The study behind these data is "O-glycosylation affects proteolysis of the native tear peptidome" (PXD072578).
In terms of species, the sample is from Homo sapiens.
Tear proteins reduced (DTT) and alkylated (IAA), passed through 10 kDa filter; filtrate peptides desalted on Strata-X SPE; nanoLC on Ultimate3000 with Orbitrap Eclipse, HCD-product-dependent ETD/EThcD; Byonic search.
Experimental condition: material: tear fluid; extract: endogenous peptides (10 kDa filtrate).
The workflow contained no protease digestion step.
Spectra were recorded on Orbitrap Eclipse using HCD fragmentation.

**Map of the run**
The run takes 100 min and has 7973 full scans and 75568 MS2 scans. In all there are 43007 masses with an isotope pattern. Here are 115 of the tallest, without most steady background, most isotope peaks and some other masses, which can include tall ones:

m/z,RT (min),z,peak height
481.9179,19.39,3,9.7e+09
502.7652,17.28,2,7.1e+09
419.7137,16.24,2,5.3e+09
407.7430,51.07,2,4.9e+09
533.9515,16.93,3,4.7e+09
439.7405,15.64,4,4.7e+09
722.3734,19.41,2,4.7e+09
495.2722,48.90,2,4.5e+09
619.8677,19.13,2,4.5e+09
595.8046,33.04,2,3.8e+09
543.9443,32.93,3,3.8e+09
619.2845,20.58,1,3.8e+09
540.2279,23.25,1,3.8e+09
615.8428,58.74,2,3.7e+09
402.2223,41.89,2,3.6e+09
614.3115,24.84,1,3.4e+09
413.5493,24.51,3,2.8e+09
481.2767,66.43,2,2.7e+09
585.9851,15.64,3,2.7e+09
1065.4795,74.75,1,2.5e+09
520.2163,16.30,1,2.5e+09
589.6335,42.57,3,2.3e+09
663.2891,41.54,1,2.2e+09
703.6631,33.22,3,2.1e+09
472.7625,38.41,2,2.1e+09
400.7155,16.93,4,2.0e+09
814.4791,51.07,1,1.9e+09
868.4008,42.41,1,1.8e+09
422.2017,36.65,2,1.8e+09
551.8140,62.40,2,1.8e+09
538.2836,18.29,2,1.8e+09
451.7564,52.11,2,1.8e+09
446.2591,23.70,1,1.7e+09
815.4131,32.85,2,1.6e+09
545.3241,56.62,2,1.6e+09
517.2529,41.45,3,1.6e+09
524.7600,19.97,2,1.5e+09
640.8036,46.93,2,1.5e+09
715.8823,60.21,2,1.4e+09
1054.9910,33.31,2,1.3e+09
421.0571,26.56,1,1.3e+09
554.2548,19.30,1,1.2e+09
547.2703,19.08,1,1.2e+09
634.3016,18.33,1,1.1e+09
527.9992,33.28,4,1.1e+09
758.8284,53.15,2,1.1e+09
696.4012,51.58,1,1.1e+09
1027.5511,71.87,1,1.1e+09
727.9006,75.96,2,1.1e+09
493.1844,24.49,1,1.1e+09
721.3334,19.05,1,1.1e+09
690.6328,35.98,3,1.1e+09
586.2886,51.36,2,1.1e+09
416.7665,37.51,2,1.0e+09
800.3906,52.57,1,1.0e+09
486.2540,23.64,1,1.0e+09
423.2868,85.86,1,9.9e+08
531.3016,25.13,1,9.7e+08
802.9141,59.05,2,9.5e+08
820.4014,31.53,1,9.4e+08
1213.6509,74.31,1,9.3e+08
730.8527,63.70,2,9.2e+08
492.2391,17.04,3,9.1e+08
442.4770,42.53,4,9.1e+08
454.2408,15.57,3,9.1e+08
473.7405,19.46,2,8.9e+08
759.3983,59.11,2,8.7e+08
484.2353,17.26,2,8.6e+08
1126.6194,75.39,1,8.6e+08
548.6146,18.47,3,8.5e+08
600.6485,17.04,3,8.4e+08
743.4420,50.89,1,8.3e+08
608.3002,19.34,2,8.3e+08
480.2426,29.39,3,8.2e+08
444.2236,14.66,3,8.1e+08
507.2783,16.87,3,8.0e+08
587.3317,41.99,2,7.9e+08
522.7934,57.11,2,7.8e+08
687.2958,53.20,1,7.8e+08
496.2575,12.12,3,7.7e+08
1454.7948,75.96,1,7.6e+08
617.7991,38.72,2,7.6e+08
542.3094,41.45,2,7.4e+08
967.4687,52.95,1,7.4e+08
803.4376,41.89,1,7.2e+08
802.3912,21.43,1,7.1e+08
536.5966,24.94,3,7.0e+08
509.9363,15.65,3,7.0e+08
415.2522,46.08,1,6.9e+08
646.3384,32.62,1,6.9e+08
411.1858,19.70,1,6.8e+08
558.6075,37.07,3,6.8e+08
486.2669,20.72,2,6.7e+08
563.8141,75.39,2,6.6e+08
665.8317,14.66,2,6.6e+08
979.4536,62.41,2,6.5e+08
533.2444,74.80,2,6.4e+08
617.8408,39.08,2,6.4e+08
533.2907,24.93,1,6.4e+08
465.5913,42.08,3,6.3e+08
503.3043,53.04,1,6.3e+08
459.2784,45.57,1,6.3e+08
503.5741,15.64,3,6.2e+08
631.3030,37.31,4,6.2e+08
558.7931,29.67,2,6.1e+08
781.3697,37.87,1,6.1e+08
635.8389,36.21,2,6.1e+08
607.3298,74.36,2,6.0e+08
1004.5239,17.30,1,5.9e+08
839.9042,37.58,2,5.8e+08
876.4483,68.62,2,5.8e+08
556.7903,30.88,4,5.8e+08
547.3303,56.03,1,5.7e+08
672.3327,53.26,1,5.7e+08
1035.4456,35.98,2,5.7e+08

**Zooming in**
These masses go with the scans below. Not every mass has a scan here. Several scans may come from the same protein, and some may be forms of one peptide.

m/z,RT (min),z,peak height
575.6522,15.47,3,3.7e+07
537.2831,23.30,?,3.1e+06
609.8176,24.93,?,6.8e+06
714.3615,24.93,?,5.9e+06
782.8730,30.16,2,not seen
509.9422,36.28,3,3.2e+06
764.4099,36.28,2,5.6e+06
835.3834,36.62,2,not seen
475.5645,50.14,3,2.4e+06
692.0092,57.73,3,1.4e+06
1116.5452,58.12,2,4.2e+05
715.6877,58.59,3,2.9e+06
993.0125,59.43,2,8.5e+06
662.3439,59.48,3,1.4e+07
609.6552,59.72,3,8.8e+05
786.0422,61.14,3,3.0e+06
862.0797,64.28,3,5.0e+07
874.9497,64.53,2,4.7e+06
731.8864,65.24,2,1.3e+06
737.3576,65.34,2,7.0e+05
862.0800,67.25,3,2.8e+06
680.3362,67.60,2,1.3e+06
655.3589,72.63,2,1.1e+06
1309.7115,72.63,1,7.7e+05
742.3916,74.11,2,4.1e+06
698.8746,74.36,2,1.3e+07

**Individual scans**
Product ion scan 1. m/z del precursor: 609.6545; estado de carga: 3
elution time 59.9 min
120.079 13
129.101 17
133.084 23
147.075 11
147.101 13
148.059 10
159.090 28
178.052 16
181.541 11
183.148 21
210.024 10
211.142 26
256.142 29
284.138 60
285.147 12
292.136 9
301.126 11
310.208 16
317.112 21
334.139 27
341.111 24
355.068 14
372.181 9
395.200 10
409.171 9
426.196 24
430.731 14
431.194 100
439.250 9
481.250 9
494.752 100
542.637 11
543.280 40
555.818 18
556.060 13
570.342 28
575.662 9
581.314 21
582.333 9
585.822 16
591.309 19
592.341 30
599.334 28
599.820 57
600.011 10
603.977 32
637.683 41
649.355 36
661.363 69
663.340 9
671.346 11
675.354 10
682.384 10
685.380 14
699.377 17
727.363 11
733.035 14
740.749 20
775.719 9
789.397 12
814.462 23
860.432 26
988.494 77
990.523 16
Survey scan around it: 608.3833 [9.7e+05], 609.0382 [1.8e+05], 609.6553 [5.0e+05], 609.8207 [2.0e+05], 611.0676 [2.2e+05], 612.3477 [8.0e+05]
Candidate: HVQHSSLAQPLVVPWE
Reliability: very high
Competing matches: n/a
Source protein: Zinc-alpha-2-glycoprotein (AZGP1, P25311)
Marked peaks: y1 at 148.059, imm(W) at 159.090, y2 at 334.139, b7^2 at 395.200, y3 at 431.194, b9^2 at 494.752, b10^2 at 543.280, b11-NH3^2 at 591.309, b11^2 at 599.820, precursor-NH3^3 at 603.977, b12^2 at 649.355, b7 at 789.397, b8 at 860.432, b9 at 988.494

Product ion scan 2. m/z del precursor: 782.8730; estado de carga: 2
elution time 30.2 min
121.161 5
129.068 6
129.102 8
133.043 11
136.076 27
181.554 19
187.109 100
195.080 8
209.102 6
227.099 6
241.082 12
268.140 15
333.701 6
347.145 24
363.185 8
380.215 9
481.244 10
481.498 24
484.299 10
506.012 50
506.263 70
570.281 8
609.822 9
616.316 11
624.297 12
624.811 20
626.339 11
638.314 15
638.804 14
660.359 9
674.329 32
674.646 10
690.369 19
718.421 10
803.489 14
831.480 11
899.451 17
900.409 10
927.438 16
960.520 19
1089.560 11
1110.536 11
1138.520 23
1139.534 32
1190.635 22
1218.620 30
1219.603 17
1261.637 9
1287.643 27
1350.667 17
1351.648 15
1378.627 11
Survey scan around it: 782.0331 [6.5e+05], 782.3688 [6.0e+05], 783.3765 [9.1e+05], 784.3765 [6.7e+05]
Candidate: QRAKAYLEEEC(+57.02)PA
Reliability: very high
Competing matches: n/a
Source protein: Zinc-alpha-2-glycoprotein (AZGP1, P25311)
Marked peaks: imm(C(cam)) at 133.043, imm(Y) at 136.076, y2 at 187.109, b2-NH3 at 268.140, b4 at 484.299, a7 at 803.489, b7 at 831.480, b8 at 960.520, b9 at 1089.560, b10 at 1218.620, b11 at 1378.627

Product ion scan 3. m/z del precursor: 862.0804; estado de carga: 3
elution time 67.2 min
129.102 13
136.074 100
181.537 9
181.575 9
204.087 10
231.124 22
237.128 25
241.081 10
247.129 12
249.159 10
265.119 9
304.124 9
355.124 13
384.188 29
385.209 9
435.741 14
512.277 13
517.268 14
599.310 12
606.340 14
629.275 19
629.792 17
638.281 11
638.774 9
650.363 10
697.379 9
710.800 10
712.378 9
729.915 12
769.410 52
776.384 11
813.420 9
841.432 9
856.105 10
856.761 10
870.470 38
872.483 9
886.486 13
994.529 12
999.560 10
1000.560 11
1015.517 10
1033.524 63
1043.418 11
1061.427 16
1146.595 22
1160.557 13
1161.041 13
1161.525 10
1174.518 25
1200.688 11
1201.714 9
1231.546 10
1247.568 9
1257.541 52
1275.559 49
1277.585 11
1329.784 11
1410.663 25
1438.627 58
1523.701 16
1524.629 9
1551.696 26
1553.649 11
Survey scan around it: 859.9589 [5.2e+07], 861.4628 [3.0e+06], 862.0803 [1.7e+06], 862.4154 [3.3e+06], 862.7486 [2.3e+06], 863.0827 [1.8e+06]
Candidate: (-17.03)-QENQDGRYSLTYIYTGLSKHVE
Reliability: very high
Competing matches: n/a
Source protein: Zinc-alpha-2-glycoprotein (AZGP1, P25311)
Marked peaks: imm(Y) at 136.074, b2 at 241.081, y2 at 247.129, int. TY at 265.119, b3 at 355.124, y3 at 384.188, y7^2 at 385.209, y8^2 at 435.741, y4 at 512.277, y9^2 at 517.268, y5 at 599.310, b11-H2O^2 at 629.275, b11^2 at 638.281, b12-H2O^2 at 710.800, y7 at 769.410, y8 at 870.470, y9-H2O at 1015.517, y9 at 1033.524, b9-H2O at 1043.418, b9 at 1061.427, y10 at 1146.595, b20-H2O^2 at 1160.557, b20-NH3^2 at 1161.041, b10 at 1174.518, a11 at 1247.568, b11-H2O at 1257.541, b11 at 1275.559, b12 at 1438.627, a13 at 1523.701, b13 at 1551.696

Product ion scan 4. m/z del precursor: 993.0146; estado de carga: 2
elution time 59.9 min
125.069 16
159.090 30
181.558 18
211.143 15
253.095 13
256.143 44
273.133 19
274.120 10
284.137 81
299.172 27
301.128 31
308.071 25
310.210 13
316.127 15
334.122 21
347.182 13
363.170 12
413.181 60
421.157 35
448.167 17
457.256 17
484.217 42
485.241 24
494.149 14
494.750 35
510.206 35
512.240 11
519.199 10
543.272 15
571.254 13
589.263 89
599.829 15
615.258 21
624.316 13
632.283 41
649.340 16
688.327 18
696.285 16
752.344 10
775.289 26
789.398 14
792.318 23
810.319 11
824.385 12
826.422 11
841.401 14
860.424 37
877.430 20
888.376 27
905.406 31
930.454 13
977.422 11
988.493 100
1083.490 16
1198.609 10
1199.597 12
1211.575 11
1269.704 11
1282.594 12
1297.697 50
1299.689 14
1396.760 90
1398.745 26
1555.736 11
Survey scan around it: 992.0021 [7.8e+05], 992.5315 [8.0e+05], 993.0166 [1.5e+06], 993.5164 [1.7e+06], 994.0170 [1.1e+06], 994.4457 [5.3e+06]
Compared with scan 1, the neutral mass is about 158.07 Da heavier. Shared peaks include that scan's b7, b8, b9, b9^2, b10^2 and b11^2. Moved by the same mass: that scan's y3 to 589.263 (y5 here).
Candidate: HVQHSSLAQPLVVPWEAS
Reliability: high
Competing matches: n/a
Source protein: Zinc-alpha-2-glycoprotein (AZGP1, P25311)
Marked peaks: imm(W) at 159.090, int. PLV at 310.210, b3-H2O at 347.182, int. PWE at 413.181, int. PWEA at 484.217, b9^2 at 494.750, b10^2 at 543.272, y5-H2O at 571.254, y5 at 589.263, b11^2 at 599.829, y6 at 688.327, b7 at 789.398, b8 at 860.424, b9 at 988.493, b11 at 1198.609, a12 at 1269.704, b12 at 1297.697, b13 at 1396.760

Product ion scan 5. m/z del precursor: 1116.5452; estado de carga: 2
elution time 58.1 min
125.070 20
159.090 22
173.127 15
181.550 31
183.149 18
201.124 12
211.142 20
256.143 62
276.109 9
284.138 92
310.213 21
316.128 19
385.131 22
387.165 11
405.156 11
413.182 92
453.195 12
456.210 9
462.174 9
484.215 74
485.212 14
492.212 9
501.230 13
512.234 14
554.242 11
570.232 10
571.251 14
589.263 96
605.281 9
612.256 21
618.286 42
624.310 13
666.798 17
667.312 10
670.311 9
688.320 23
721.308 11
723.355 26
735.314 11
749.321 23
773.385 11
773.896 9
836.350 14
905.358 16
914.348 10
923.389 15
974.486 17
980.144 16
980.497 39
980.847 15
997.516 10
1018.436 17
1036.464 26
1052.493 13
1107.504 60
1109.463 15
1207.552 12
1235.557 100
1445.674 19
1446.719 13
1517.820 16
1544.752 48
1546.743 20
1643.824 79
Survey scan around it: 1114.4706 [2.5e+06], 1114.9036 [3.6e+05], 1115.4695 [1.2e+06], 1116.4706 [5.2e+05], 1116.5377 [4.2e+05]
Relative to scan 4, the neutral mass is about 247.06 Da heavier. The peaks in common include scan 4's y5 and y6. Shifted by that mass, divided by the ion's charge: scan 4's b7 to 1036.464 (b9 here), b8 to 1107.504 (b10 here), b9 to 1235.557 (b11 here), b9^2 to 618.286 (b11^2 here), b10^2 to 666.798 (b12^2 here).
Candidate: SC(+57.02)HVQHSSLAQPLVVPWEAS
Reliability: very high
Competing matches: n/a
Source protein: Zinc-alpha-2-glycoprotein (AZGP1, P25311)
Marked peaks: imm(W) at 159.090, int. SL at 201.124, int. PW-CO at 256.143, int. PW at 284.138, int. PLV at 310.213, int. WE at 316.128, b3 at 385.131, int. WEA at 387.165, int. PWE at 413.182, y4 at 492.212, y5-H2O at 571.251, y5 at 589.263, b5 at 612.256, b11^2 at 618.286, b12^2 at 666.798, y6-H2O at 670.311, y6 at 688.320, b13^2 at 723.355, b6 at 749.321, b7 at 836.350, b8-H2O at 905.358, b8 at 923.389, y9 at 997.516, b9-H2O at 1018.436, b9 at 1036.464, b10 at 1107.504, b11 at 1235.557, b13 at 1445.674, b14 at 1544.752, b15 at 1643.824

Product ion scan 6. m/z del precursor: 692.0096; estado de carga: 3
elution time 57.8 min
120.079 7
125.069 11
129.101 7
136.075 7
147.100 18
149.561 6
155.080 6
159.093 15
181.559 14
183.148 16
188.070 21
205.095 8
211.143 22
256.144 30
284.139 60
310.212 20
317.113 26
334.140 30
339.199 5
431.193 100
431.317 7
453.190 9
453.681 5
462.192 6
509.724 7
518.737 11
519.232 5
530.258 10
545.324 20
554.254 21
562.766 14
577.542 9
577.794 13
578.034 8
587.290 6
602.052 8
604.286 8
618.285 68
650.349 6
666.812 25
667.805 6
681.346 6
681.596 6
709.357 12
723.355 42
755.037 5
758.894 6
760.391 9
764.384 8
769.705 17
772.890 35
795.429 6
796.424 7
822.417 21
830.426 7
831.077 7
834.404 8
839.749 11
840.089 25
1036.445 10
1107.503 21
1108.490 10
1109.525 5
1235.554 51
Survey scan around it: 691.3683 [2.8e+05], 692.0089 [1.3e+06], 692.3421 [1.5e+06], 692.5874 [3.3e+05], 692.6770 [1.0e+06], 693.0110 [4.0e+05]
Compared with scan 5, this peptide measures about 158.07 Da lighter. Shared peaks include that scan's b9, b10, b11, b11^2, b12^2 and b13^2. Shifted by that mass: scan 5's y4 to 334.140 (y2 here), y5 to 431.193 (y3 here), y6 to 530.258 (y4 here).
Candidate: SC(+57.02)HVQHSSLAQPLVVPWE
Reliability: very high
Competing matches: n/a
Source protein: Zinc-alpha-2-glycoprotein (AZGP1, P25311)
Marked peaks: imm(W) at 159.093, int. PL-CO at 183.148, int. PL at 211.143, int. PW-CO at 256.144, int. PW at 284.139, int. PLV at 310.212, y2 at 334.140, y3 at 431.193, b8-H2O^2 at 453.190, b8-NH3^2 at 453.681, b8^2 at 462.192, b9-H2O^2 at 509.724, b9^2 at 518.737, y4 at 530.258, b10^2 at 554.254, b11^2 at 618.285, b12^2 at 666.812, b13^2 at 723.355, b14-NH3^2 at 764.384, b14^2 at 772.890, b15^2 at 822.417, b9 at 1036.445, b10 at 1107.503, b11 at 1235.554

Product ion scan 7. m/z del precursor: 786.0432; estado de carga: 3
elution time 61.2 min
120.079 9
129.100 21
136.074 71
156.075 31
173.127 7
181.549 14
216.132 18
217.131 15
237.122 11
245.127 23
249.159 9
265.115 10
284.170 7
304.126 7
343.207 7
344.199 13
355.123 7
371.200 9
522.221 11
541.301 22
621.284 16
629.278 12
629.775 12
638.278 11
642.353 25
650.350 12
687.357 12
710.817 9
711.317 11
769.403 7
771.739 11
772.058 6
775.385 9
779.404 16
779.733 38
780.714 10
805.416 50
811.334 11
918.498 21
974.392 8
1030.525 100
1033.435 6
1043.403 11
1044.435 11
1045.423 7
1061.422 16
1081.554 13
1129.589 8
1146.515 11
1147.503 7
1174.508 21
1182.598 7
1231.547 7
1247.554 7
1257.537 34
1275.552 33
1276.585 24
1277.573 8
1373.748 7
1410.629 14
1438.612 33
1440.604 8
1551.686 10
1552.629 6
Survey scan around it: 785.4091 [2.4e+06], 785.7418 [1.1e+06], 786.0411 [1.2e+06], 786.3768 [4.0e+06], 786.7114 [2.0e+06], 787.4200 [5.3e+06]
Against scan 3, this peptide measures about 228.11 Da lighter. Shared peaks include that scan's b3, b9, b10, b11, b11^2, b12 and b13. Shifted by that mass: scan 3's y3 to 156.075 (y1 here), y4 to 284.170 (y2 here), y5 to 371.200 (y3 here), y7 to 541.301 (y5 here), y8 to 642.353 (y6 here).
Candidate: (-17.03)-QENQDGRYSLTYIYTGLSKH
Reliability: very high
Competing matches: n/a
Source protein: Zinc-alpha-2-glycoprotein (AZGP1, P25311)
Marked peaks: imm(Y) at 136.074, y1 at 156.075, int. SK at 216.132, int. TY-CO at 237.122, int. TY at 265.115, y2 at 284.170, b3 at 355.123, y3 at 371.200, y5 at 541.301, b11-H2O^2 at 629.278, b11-NH3^2 at 629.775, b11^2 at 638.278, y6 at 642.353, y7 at 805.416, b7 at 811.334, y8 at 918.498, b8 at 974.392, b9-H2O at 1043.403, b9 at 1061.422, y9 at 1081.554, a10 at 1146.515, b10 at 1174.508, y10 at 1182.598, a11 at 1247.554, b11-H2O at 1257.537, b11 at 1275.552, b12 at 1438.612, b13 at 1551.686

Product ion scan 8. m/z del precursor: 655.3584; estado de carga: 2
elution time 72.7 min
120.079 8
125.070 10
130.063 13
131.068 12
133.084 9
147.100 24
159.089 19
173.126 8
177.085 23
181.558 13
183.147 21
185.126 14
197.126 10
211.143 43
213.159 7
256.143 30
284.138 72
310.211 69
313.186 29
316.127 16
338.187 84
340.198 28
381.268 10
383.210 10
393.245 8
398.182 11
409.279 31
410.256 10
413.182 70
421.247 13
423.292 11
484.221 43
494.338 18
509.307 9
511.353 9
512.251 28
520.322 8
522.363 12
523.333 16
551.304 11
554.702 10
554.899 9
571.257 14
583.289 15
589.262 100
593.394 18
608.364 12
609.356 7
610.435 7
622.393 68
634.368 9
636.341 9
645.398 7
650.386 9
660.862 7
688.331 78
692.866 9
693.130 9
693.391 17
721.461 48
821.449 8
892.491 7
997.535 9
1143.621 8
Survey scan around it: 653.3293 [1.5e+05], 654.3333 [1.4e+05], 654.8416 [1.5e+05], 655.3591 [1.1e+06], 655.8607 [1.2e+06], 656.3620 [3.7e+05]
Relative to scan 4, this peptide measures about 675.31 Da lighter. The peaks in common include scan 4's y5 and y6. Shifted by that mass: that scan's b9 to 313.186 (b3 here), b12 to 622.393 (b6 here), b13 to 721.461 (b7 here).
Candidate: LAQPLVVPWEAS
Reliability: very high
Competing matches: n/a
Source protein: Zinc-alpha-2-glycoprotein (AZGP1, P25311)
Marked peaks: imm(W) at 159.089, y2 at 177.085, b2 at 185.126, int. PLV at 310.211, b3 at 313.186, int. VPW at 383.210, int. PLVV at 409.279, int. PWE at 413.182, int. PWEA at 484.221, int. VPWE at 512.251, y5-H2O at 571.257, y5 at 589.262, b6 at 622.393, y6 at 688.331, b7 at 721.461, y9 at 997.535

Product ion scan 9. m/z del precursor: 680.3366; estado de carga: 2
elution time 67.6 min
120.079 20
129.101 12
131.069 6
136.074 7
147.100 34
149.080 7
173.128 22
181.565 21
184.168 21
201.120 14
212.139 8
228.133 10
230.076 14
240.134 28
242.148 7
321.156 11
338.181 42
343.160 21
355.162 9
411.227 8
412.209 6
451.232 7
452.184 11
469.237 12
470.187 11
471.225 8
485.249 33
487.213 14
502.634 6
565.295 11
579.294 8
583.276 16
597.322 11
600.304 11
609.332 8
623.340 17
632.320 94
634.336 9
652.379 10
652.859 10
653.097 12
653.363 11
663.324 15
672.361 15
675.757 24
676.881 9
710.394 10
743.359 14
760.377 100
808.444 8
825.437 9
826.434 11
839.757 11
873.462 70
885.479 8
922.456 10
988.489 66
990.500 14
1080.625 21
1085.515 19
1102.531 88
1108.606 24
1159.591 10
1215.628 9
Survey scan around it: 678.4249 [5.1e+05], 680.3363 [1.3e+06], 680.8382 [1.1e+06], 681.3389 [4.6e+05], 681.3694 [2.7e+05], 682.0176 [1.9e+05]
Candidate: GSLNDLQFFRY
Reliability: very high
Competing matches: n/a
Source protein: Zinc-alpha-2-glycoprotein (AZGP1, P25311)
Marked peaks: imm(F) at 120.079, imm(Y) at 136.074, int. LN at 228.133, int. ND at 230.076, b3-H2O at 240.134, int. LQ at 242.148, y2-NH3 at 321.156, y2 at 338.181, int. LND at 343.160, b4-NH3 at 355.162, b5-NH3 at 470.187, y3 at 485.249, b5 at 487.213, b6-NH3 at 583.276, b6 at 600.304, y4 at 632.320, y5-NH3 at 743.359, y5 at 760.377, y6 at 873.462, y7 at 988.489, y8-NH3 at 1085.515, y8 at 1102.531, y9 at 1215.628

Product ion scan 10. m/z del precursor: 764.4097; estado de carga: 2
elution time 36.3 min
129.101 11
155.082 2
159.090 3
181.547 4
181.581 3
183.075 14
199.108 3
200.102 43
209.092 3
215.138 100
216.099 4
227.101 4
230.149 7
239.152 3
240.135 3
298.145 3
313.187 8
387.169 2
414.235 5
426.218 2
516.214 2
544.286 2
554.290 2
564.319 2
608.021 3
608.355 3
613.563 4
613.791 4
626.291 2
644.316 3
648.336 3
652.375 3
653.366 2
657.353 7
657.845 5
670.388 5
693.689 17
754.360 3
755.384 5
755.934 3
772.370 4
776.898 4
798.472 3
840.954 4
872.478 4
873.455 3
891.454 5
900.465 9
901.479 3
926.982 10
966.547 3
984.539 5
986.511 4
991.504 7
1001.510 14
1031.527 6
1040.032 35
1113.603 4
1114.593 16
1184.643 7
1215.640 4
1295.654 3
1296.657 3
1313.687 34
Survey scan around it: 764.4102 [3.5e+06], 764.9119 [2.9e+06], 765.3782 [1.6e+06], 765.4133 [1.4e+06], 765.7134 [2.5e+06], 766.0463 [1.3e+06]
Candidate: AQITKQKWEAEPV
Reliability: very high
Competing matches: n/a
Source protein: Zinc-alpha-2-glycoprotein (AZGP1, P25311)
Marked peaks: imm(W) at 159.090, b2-NH3 at 183.075, int. EP-CO at 199.108, b2 at 200.102, int. EP-H2O at 209.092, y2 at 215.138, int. EP at 227.101, int. TK at 230.149, b3 at 313.187, int. WEA at 387.169, b4 at 414.235, b11-H2O^2 at 648.336, b6-H2O at 652.375, b6-NH3 at 653.366, b11^2 at 657.353, b6 at 670.388, b7 at 798.472, b8-H2O at 966.547, b9 at 1113.603, y9 at 1114.593, b10 at 1184.643, y10 at 1215.640, b11-NH3 at 1296.657, b11 at 1313.687

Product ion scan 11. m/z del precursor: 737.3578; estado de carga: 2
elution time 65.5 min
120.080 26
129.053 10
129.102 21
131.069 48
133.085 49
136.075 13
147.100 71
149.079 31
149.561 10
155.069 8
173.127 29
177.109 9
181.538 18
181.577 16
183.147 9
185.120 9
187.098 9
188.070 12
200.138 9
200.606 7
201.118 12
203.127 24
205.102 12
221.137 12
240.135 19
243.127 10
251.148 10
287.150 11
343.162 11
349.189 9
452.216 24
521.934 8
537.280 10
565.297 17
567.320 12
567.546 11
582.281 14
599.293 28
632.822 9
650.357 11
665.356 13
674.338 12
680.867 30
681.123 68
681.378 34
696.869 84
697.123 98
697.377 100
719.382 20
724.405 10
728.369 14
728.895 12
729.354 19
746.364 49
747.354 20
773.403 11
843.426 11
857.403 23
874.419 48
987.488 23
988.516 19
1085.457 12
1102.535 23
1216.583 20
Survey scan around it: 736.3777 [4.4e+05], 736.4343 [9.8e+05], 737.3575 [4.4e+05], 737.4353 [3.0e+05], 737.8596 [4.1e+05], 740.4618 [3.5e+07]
Compared with scan 9, the neutral mass is about 114.04 Da heavier. Shifted by that mass: scan 9's y3 to 599.293 (y4 here), y4 to 746.364 (y5 here), y5 to 874.419 (y6 here), y6 to 987.488 (y7 here), y7 to 1102.535 (y8 here).
Candidate: GSLNDLQFFRYN
Reliability: very high
Competing matches: n/a
Source protein: Zinc-alpha-2-glycoprotein (AZGP1, P25311)
Marked peaks: imm(F) at 120.080, imm(Y) at 136.075, b3-H2O at 240.135, int. LND at 343.162, b6-H2O at 582.281, y4 at 599.293, b7 at 728.369, y5 at 746.364, b8-H2O at 857.403, y6 at 874.419, y7 at 987.488, y8 at 1102.535, y9 at 1216.583

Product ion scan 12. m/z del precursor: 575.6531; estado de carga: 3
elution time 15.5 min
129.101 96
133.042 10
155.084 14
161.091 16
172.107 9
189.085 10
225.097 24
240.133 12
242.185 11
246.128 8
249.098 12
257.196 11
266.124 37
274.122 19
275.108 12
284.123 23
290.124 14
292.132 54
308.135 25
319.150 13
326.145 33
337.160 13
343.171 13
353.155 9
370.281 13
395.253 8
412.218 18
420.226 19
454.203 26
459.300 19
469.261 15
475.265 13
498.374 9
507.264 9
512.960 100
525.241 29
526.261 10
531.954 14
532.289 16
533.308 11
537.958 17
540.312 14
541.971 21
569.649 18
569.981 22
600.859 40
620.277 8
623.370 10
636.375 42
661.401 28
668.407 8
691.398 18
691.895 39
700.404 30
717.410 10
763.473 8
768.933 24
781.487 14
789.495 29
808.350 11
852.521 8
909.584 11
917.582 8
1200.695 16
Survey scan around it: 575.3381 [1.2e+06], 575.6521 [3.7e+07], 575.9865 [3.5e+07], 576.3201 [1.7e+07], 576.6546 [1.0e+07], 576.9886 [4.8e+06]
Candidate: TSHQAPGEKKKLKC(+57.02)L
Reliability: very high
Competing matches: n/a
Source protein: Zinc-alpha-2-glycoprotein (AZGP1, P25311)
Marked peaks: imm(C(cam)) at 133.042, a2 at 161.091, b2 at 189.085, int. SH at 225.097, int. KL at 242.185, int. KK at 257.196, int. HQ at 266.124, y2-H2O at 274.122, int. PGE at 284.123, y2 at 292.132, b3-H2O at 308.135, b3 at 326.145, int. HQA at 337.160, int. SHQ at 353.155, int. KKL at 370.281, y6^2 at 395.253, int. PGEK at 412.218, y3 at 420.226, b4 at 454.203, y7^2 at 459.300, int. KKKL at 498.374, y13^3 at 512.960, b5 at 525.241, y4 at 533.308, int. PGEKK at 540.312, y14^3 at 541.971, precursor-H2O^3 at 569.649, precursor-NH3^3 at 569.981, y10^2 at 600.859, y11^2 at 636.375, y5 at 661.401, int. PGEKKK at 668.407, y12-H2O^2 at 691.398, y12-NH3^2 at 691.895, y12^2 at 700.404, b13^2 at 717.410, y13^2 at 768.933, y6 at 789.495, b8 at 808.350, y7 at 917.582, y10 at 1200.695

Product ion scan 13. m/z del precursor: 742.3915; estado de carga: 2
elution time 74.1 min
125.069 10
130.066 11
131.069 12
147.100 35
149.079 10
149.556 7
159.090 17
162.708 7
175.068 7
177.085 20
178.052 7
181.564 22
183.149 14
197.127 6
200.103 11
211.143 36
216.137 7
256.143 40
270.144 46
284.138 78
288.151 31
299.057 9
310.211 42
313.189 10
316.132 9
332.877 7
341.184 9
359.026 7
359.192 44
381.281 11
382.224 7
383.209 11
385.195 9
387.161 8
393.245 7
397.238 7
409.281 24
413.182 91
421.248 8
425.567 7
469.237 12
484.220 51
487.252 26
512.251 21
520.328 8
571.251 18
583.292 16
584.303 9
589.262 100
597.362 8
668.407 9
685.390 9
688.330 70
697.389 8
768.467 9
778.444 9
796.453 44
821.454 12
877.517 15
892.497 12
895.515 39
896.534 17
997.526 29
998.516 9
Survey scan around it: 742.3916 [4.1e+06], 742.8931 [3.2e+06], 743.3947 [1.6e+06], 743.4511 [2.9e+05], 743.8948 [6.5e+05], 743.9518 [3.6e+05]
Against scan 8, this peptide measures about 174.07 Da heavier. Recurring here: that scan's y2, y5, y6 and y9. Moved by the same mass: that scan's b2 to 359.192 (b4 here), b3 to 487.252 (b5 here), b6 to 796.453 (b8 here), b7 to 895.515 (b9 here).
Candidate: SSLAQPLVVPWEAS
Reliability: very high
Competing matches: n/a
Source protein: Zinc-alpha-2-glycoprotein (AZGP1, P25311)
Marked peaks: imm(W) at 159.090, y2 at 177.085, int. PL-CO at 183.149, int. VP at 197.127, int. AQ at 200.103, int. PL at 211.143, int. PW-CO at 256.143, b3-H2O at 270.144, int. PW at 284.138, b3 at 288.151, int. PLV at 310.211, b4-H2O at 341.184, b4 at 359.192, int. VPW at 383.209, int. PLVV at 409.281, int. PWE at 413.182, b5-H2O at 469.237, int. PWEA at 484.220, b5 at 487.252, int. VPWE at 512.251, y5-H2O at 571.251, b6 at 584.303, y5 at 589.262, y6 at 688.330, b7 at 697.389, b8-H2O at 778.444, b8 at 796.453, b9-H2O at 877.517, b9 at 895.515, y9 at 997.526

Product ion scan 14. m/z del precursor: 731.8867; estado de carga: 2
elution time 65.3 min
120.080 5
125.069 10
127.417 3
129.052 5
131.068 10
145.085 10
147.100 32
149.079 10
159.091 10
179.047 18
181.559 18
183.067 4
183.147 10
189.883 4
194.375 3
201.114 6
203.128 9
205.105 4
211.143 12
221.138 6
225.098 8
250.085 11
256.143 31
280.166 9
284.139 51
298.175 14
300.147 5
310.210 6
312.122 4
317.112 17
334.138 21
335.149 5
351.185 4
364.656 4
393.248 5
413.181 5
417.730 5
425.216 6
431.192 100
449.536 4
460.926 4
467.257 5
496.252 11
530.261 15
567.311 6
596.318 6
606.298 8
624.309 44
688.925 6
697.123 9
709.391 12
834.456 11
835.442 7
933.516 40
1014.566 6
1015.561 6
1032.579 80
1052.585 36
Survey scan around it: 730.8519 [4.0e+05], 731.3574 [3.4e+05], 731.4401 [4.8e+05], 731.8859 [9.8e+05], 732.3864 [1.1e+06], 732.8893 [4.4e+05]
Against scan 1, this peptide measures about 364.18 Da lighter. Shared peaks include scan 1's y2 and y3. Moved by the same mass, divided by the ion's charge: that scan's b7 to 425.216 (b4 here), b8 to 496.252 (b5 here), b9 to 624.309 (b6 here), b11^2 to 417.730 (b8^2 here), b12^2 to 467.257 (b9^2 here).
Candidate: HSSLAQPLVVPWE
Reliability: very high
Competing matches: n/a
Source protein: Zinc-alpha-2-glycoprotein (AZGP1, P25311)
Marked peaks: imm(W) at 159.091, int. PL at 211.143, b2 at 225.098, a3 at 284.139, int. PLV at 310.210, y2 at 334.138, y3-H2O at 413.181, b8^2 at 417.730, b4 at 425.216, y3 at 431.192, b9^2 at 467.257, b5 at 496.252, y4 at 530.261, a6 at 596.318, b6-H2O at 606.298, b6 at 624.309, b8 at 834.456, b9 at 933.516, b10-H2O at 1014.566, b10-NH3 at 1015.561, b10 at 1032.579

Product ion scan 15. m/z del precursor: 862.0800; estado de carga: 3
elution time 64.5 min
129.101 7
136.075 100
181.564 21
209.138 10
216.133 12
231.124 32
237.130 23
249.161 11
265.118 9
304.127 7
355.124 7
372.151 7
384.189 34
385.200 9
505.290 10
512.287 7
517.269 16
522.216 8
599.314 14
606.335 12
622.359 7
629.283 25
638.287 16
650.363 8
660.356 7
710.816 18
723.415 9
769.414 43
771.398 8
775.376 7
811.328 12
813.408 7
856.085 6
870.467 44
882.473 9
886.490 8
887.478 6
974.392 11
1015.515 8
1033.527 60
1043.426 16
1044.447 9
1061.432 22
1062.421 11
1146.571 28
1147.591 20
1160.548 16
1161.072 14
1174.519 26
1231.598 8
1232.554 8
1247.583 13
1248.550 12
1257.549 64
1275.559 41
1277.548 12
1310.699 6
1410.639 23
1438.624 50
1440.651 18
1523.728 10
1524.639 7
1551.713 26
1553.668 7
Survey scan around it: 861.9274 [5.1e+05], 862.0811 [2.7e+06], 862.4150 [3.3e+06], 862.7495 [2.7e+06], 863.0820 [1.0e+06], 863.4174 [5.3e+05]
Same precursor as scan 3, but 3 min earlier. Recurring here: that scan's b13, y3, y4, y5, y7, y8, y9 and y9^2.
Candidate: (-17.03)-QENQDGRYSLTYIYTGLSKHVE
Reliability: very high
Competing matches: n/a
Source protein: Zinc-alpha-2-glycoprotein (AZGP1, P25311)
Marked peaks: imm(Y) at 136.075, int. SK at 216.133, int. TY at 265.118, b3 at 355.124, int. ENQ at 372.151, y3 at 384.189, y4 at 512.287, y9^2 at 517.269, b9-H2O^2 at 522.216, y5 at 599.314, b11-H2O^2 at 629.283, b11^2 at 638.287, b12-H2O^2 at 710.816, y7 at 769.414, b7 at 811.328, precursor-H2O^3 at 856.085, y8 at 870.467, b8 at 974.392, y9-H2O at 1015.515, y9 at 1033.527, b9-H2O at 1043.426, b9 at 1061.432, b20-H2O^2 at 1160.548, b10 at 1174.519, b11-H2O at 1257.549, b11 at 1275.559, b12 at 1438.624, b13 at 1551.713

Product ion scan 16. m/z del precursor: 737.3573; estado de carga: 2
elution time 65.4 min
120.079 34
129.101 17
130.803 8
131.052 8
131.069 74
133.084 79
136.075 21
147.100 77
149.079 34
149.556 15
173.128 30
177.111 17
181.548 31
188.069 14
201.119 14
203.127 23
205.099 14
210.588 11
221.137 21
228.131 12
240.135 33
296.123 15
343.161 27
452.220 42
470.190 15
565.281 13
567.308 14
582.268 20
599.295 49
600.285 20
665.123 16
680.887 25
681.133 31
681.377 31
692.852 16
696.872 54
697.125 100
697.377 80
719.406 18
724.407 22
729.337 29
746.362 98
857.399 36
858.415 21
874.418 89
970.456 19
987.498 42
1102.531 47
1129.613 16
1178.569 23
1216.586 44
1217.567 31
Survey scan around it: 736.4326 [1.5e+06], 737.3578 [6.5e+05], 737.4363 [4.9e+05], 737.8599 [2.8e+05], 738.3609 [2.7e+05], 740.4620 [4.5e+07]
The same precursor as scan 11 and at about the same time. The peaks in common include that scan's y4, y5, y6, y7, y8 and y9.
Candidate: GSLNDLQFFRYN
Reliability: very high
Competing matches: n/a
Source protein: Zinc-alpha-2-glycoprotein (AZGP1, P25311)
Marked peaks: imm(F) at 120.079, imm(Y) at 136.075, b3-H2O at 240.135, y2 at 296.123, int. LND at 343.161, y3 at 452.220, b5-NH3 at 470.190, y4-NH3 at 582.268, y4 at 599.295, y9-NH3^2 at 600.285, y5-NH3 at 729.337, y5 at 746.362, b8-H2O at 857.399, b8-NH3 at 858.415, y6 at 874.418, y7 at 987.498, y8 at 1102.531, y9 at 1216.586

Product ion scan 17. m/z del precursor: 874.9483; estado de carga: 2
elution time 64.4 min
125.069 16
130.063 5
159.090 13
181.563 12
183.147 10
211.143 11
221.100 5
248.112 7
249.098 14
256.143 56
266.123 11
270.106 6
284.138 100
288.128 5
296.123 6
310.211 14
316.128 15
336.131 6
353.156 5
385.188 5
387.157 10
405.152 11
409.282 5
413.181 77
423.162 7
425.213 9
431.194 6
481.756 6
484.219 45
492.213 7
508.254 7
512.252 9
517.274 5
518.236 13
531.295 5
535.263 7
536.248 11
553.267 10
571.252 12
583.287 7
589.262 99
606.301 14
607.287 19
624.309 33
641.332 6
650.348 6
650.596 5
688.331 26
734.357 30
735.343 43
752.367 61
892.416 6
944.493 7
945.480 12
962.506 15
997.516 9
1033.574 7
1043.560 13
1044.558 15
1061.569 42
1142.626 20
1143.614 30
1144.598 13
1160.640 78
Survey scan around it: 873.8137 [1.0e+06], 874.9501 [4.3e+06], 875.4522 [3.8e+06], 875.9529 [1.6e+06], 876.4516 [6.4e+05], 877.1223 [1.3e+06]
Compared with scan 4, the neutral mass is about 236.13 Da lighter. Shared peaks include that scan's y5 and y6. Shifted by that mass, divided by the ion's charge: scan 4's b7 to 553.267 (b5 here), b9 to 752.367 (b7 here), b10^2 to 425.213 (b8^2 here), b11^2 to 481.756 (b9^2 here), b12 to 1061.569 (b10 here).
Candidate: QHSSLAQPLVVPWEAS
Reliability: very high
Competing matches: n/a
Source protein: Zinc-alpha-2-glycoprotein (AZGP1, P25311)
Marked peaks: imm(W) at 159.090, int. PL-CO at 183.147, int. PL at 211.143, b2-H2O at 248.112, b2-NH3 at 249.098, int. PW-CO at 256.143, b2 at 266.123, int. PW at 284.138, int. PLV at 310.211, int. WE at 316.128, b3-NH3 at 336.131, b3 at 353.156, int. PLVV at 409.282, int. PWE at 413.181, b4-NH3 at 423.162, b8^2 at 425.213, b9^2 at 481.756, int. PWEA at 484.219, y4 at 492.213, int. VPWE at 512.252, b10^2 at 531.295, b5-H2O at 535.263, b5-NH3 at 536.248, b5 at 553.267, y5-H2O at 571.252, y5 at 589.262, b6-H2O at 606.301, b6-NH3 at 607.287, b6 at 624.309, y6 at 688.331, b7-H2O at 734.357, b7-NH3 at 735.343, b7 at 752.367, b9-H2O at 944.493, b9-NH3 at 945.480, b9 at 962.506, y9 at 997.516, a10 at 1033.574, b10-H2O at 1043.560, b10-NH3 at 1044.558, b10 at 1061.569, b11-H2O at 1142.626, b11-NH3 at 1143.614, b11 at 1160.640

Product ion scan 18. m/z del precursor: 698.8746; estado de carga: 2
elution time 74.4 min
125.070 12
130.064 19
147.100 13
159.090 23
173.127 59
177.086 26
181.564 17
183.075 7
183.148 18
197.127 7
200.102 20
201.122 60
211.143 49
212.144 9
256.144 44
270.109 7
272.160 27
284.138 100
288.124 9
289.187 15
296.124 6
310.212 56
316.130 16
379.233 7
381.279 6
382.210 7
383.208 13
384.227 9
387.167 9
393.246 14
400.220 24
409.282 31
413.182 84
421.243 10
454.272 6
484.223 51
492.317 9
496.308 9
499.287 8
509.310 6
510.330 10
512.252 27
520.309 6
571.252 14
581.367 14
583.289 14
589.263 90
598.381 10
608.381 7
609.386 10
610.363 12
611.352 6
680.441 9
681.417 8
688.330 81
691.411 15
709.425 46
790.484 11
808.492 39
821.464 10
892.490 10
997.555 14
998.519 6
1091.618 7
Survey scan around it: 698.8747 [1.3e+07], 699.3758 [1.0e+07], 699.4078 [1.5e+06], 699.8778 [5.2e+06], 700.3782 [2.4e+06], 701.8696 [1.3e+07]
Relative to scan 8, the neutral mass is about 87.03 Da heavier. Shared peaks include that scan's y2, y5 and y6. Moved by the same mass: that scan's b2 to 272.160 (b3 here), b3 to 400.220 (b4 here), b6 to 709.425 (b7 here), b7 to 808.492 (b8 here).
Candidate: SLAQPLVVPWEAS
Reliability: very high
Competing matches: n/a
Source protein: Zinc-alpha-2-glycoprotein (AZGP1, P25311)
Marked peaks: imm(W) at 159.090, a2 at 173.127, y2 at 177.086, int. PL-CO at 183.148, int. VP at 197.127, int. AQ at 200.102, b2 at 201.122, int. PL at 211.143, int. PW-CO at 256.144, b3 at 272.160, int. PW at 284.138, int. PLV at 310.212, int. WE at 316.130, b4-H2O at 382.210, int. VPW at 383.208, int. WEA at 387.167, b4 at 400.220, int. PLVV at 409.282, int. PWE at 413.182, int. PWEA at 484.223, int. VPWE at 512.252, y5-H2O at 571.252, y5 at 589.263, b6 at 610.363, y6 at 688.330, b7-H2O at 691.411, b7 at 709.425, b8-H2O at 790.484, b8 at 808.492, b10 at 1091.618

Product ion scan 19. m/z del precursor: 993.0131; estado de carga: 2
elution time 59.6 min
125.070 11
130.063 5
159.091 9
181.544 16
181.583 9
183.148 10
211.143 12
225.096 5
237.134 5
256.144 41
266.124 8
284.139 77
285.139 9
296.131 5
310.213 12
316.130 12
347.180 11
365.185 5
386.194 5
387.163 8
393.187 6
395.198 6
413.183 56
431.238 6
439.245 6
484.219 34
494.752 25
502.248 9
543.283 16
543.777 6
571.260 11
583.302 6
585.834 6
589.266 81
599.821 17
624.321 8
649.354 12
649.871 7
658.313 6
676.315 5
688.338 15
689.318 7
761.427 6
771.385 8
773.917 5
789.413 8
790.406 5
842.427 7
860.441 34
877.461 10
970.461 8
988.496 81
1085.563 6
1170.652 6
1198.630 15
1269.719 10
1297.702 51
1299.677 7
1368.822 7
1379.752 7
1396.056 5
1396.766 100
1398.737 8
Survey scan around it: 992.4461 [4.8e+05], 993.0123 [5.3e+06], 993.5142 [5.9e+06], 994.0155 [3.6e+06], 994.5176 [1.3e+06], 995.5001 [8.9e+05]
Same precursor as scan 4 and at about the same time. Shared peaks include scan 4's b9^2, b10^2, b11, b11^2, b12, b13, y5 and y6.
Candidate: HVQHSSLAQPLVVPWEAS
Reliability: very high
Competing matches: n/a
Source protein: Zinc-alpha-2-glycoprotein (AZGP1, P25311)
Marked peaks: imm(W) at 159.091, int. PL-CO at 183.148, int. PL at 211.143, int. HS at 225.096, b2 at 237.134, int. PW-CO at 256.144, int. QH at 266.124, int. PW at 284.139, int. PLV at 310.213, int. WE at 316.130, b3-H2O at 347.180, int. PWE at 413.183, int. PWEA at 484.219, b9^2 at 494.752, b4 at 502.248, b10^2 at 543.283, y5-H2O at 571.260, y5 at 589.266, b11^2 at 599.821, b12^2 at 649.354, b6-H2O at 658.313, b6 at 676.315, y6 at 688.338, b7-H2O at 771.385, b7 at 789.413, b8-H2O at 842.427, b8 at 860.441, b9 at 988.496, b10 at 1085.563, b11 at 1198.630, b12 at 1297.702, b13-NH3 at 1379.752, b13 at 1396.766

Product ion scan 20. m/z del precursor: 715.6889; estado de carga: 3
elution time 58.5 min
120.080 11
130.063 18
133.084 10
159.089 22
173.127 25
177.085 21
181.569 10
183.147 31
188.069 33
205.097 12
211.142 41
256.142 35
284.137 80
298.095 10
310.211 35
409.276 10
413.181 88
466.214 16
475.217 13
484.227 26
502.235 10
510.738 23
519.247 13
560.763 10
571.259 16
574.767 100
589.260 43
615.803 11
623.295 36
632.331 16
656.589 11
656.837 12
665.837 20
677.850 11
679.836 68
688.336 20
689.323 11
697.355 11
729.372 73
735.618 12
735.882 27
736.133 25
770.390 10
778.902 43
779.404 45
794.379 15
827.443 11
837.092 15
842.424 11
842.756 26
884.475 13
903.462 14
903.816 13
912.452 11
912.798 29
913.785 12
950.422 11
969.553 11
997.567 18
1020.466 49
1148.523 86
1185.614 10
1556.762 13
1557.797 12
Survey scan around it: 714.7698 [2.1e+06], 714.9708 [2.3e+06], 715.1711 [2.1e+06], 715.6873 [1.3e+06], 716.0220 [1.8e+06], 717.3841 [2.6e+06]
Compared with scan 5, this peptide measures about 87.03 Da lighter. Recurring here: that scan's y5 and y6. Shifted by that mass, divided by the ion's charge: scan 5's b3 to 298.095 (b2 here), b10 to 1020.466 (b9 here), b11 to 1148.523 (b10 here), b11^2 to 574.767 (b10^2 here), b12^2 to 623.295 (b11^2 here).
Candidate: C(+57.02)HVQHSSLAQPLVVPWEAS
Reliability: very high
Competing matches: n/a
Source protein: Zinc-alpha-2-glycoprotein (AZGP1, P25311)
Marked peaks: imm(W) at 159.089, y2 at 177.085, int. PL-CO at 183.147, int. PL at 211.142, int. PW-CO at 256.142, int. PW at 284.137, b2 at 298.095, int. PLV at 310.211, int. PWE at 413.181, b8-H2O^2 at 466.214, b8^2 at 475.217, b9^2 at 510.738, y5-H2O at 571.259, b10^2 at 574.767, y5 at 589.260, b11^2 at 623.295, b12^2 at 679.836, y6 at 688.336, b13^2 at 729.372, b14-NH3^2 at 770.390, b14^2 at 778.902, b14^2 iso1 at 779.404, b9 at 1020.466, b10 at 1148.523

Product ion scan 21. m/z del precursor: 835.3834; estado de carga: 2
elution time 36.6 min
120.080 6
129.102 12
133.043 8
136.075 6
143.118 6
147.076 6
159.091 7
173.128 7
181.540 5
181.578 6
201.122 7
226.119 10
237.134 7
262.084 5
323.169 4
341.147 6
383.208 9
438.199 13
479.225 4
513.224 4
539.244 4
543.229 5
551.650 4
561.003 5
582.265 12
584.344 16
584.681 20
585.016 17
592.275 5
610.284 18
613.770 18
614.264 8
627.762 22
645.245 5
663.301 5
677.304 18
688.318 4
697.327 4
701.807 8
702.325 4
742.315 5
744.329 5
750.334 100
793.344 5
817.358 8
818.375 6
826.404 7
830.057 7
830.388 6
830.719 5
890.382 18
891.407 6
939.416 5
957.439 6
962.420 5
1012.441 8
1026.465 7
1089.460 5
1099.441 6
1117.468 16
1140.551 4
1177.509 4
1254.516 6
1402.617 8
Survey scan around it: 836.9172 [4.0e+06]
Candidate: AVPPQDTAPYSC(+57.02)HVQ
Reliability: very high
Competing matches: n/a
Source protein: Zinc-alpha-2-glycoprotein (AZGP1, P25311)
Marked peaks: imm(C(cam)) at 133.043, imm(Y) at 136.075, a2 at 143.118, y1 at 147.076, int. PQD at 341.147, y3 at 383.208, int. PPQD at 438.199, int. PPQDT at 539.244, y4 at 543.229, int. PPQDTA at 610.284, int. PYSC(+57.02)H at 645.245, y12^2 at 701.807, y13^2 at 750.334, y6 at 793.344, y7 at 890.382, y10 at 1177.509, y12 at 1402.617

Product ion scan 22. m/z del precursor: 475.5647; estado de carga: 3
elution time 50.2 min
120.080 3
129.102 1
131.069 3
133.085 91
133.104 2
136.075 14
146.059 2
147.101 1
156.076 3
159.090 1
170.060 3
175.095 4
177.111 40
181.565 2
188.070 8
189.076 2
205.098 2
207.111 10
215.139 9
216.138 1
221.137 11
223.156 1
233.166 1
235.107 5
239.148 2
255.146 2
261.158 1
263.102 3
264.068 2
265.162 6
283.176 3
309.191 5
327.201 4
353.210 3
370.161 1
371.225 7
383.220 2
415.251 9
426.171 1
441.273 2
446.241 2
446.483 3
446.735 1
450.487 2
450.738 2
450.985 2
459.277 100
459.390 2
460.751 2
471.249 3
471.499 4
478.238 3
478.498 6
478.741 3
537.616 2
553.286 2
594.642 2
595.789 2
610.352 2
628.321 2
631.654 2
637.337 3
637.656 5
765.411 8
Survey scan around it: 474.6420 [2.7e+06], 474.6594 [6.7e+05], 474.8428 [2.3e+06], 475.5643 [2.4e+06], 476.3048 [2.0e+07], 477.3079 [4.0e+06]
Candidate: AYDFYPGKIDVH
Reliability: moderate
Competing matches: n/a
Source protein: Zinc-alpha-2-glycoprotein (AZGP1, P25311), if the peptide is right
Marked peaks: imm(F) at 120.080, imm(Y) at 136.075, y1 at 156.076, a2 at 207.111, b2 at 235.107, y2 at 255.146, y7^2 at 383.220, y10^2 at 595.789, y7 at 765.411

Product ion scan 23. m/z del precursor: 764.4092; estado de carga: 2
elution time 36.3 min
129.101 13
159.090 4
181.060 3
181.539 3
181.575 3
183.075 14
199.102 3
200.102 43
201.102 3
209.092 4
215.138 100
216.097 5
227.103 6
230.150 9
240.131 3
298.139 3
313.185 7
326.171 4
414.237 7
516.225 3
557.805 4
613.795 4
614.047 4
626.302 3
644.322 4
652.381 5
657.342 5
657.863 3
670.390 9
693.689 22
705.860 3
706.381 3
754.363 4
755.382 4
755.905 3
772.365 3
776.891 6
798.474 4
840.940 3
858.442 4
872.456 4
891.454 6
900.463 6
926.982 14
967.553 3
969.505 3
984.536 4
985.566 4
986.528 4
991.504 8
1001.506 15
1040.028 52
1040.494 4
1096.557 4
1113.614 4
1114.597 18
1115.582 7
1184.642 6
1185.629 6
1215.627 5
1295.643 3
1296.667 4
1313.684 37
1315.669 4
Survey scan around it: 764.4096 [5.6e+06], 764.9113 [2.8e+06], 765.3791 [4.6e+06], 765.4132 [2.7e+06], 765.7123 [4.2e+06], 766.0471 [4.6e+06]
Same precursor as scan 10 and at about the same time. Recurring here: that scan's b7, b9, b10, b11, b11^2, y2, y9 and y10.
Candidate: AQITKQKWEAEPV
Reliability: very high
Competing matches: n/a
Source protein: Zinc-alpha-2-glycoprotein (AZGP1, P25311)
Marked peaks: imm(W) at 159.090, b2-NH3 at 183.075, b2 at 200.102, int. EP-H2O at 209.092, y2 at 215.138, int. EP at 227.103, int. TK at 230.150, int. AEP at 298.139, b3 at 313.185, y3-H2O at 326.171, b4 at 414.237, y9^2 at 557.805, b6-H2O at 652.381, b11^2 at 657.342, b6 at 670.390, b12^2 at 705.860, precursor-NH3^2 at 755.905, b7 at 798.474, y7 at 858.442, b8-NH3 at 967.553, b9-NH3 at 1096.557, b9 at 1113.614, y9 at 1114.597, b10 at 1184.642, y10 at 1215.627, b11-NH3 at 1296.667, b11 at 1313.684

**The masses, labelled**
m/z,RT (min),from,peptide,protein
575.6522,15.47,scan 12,TSHQAPGEKKKLKC(+57.02)L,AZGP1
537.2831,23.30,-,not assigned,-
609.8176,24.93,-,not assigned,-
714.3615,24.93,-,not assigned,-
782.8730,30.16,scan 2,QRAKAYLEEEC(+57.02)PA,AZGP1
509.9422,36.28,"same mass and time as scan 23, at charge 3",AQITKQKWEAEPV,AZGP1
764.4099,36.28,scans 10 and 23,AQITKQKWEAEPV,AZGP1
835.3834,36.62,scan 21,AVPPQDTAPYSC(+57.02)HVQ,AZGP1
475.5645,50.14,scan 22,AYDFYPGKIDVH (uncertain),"AZGP1, if the peptide is right"
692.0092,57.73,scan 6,SC(+57.02)HVQHSSLAQPLVVPWE,AZGP1
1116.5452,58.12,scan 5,SC(+57.02)HVQHSSLAQPLVVPWEAS,AZGP1
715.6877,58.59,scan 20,C(+57.02)HVQHSSLAQPLVVPWEAS,AZGP1
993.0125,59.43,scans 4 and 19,HVQHSSLAQPLVVPWEAS,AZGP1
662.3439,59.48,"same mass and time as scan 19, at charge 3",HVQHSSLAQPLVVPWEAS,AZGP1
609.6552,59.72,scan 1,HVQHSSLAQPLVVPWE,AZGP1
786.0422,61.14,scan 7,(-17.03)-QENQDGRYSLTYIYTGLSKH,AZGP1
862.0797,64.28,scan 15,(-17.03)-QENQDGRYSLTYIYTGLSKHVE,AZGP1
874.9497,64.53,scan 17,QHSSLAQPLVVPWEAS,AZGP1
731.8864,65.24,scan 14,HSSLAQPLVVPWE,AZGP1
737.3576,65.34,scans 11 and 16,GSLNDLQFFRYN,AZGP1
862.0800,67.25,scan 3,(-17.03)-QENQDGRYSLTYIYTGLSKHVE,AZGP1
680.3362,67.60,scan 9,GSLNDLQFFRY,AZGP1
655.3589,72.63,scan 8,LAQPLVVPWEAS,AZGP1
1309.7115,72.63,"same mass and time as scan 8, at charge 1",LAQPLVVPWEAS,AZGP1
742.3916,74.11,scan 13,SSLAQPLVVPWEAS,AZGP1
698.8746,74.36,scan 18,SLAQPLVVPWEAS,AZGP1

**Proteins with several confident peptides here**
- Scans 1, 2, 3, 4, 5, 6, 7, 8, 9, 10, 11, 12, 13, 14, 15, 16, 17, 18, 19, 20, 21 and 23: 18 peptides of Zinc-alpha-2-glycoprotein (AZGP1, P25311). These scans cover residues 21-42, 51-62, 161-173, 176-188, 212-226 and 269-298 of its 298 residues. Scan 22 may belong here too.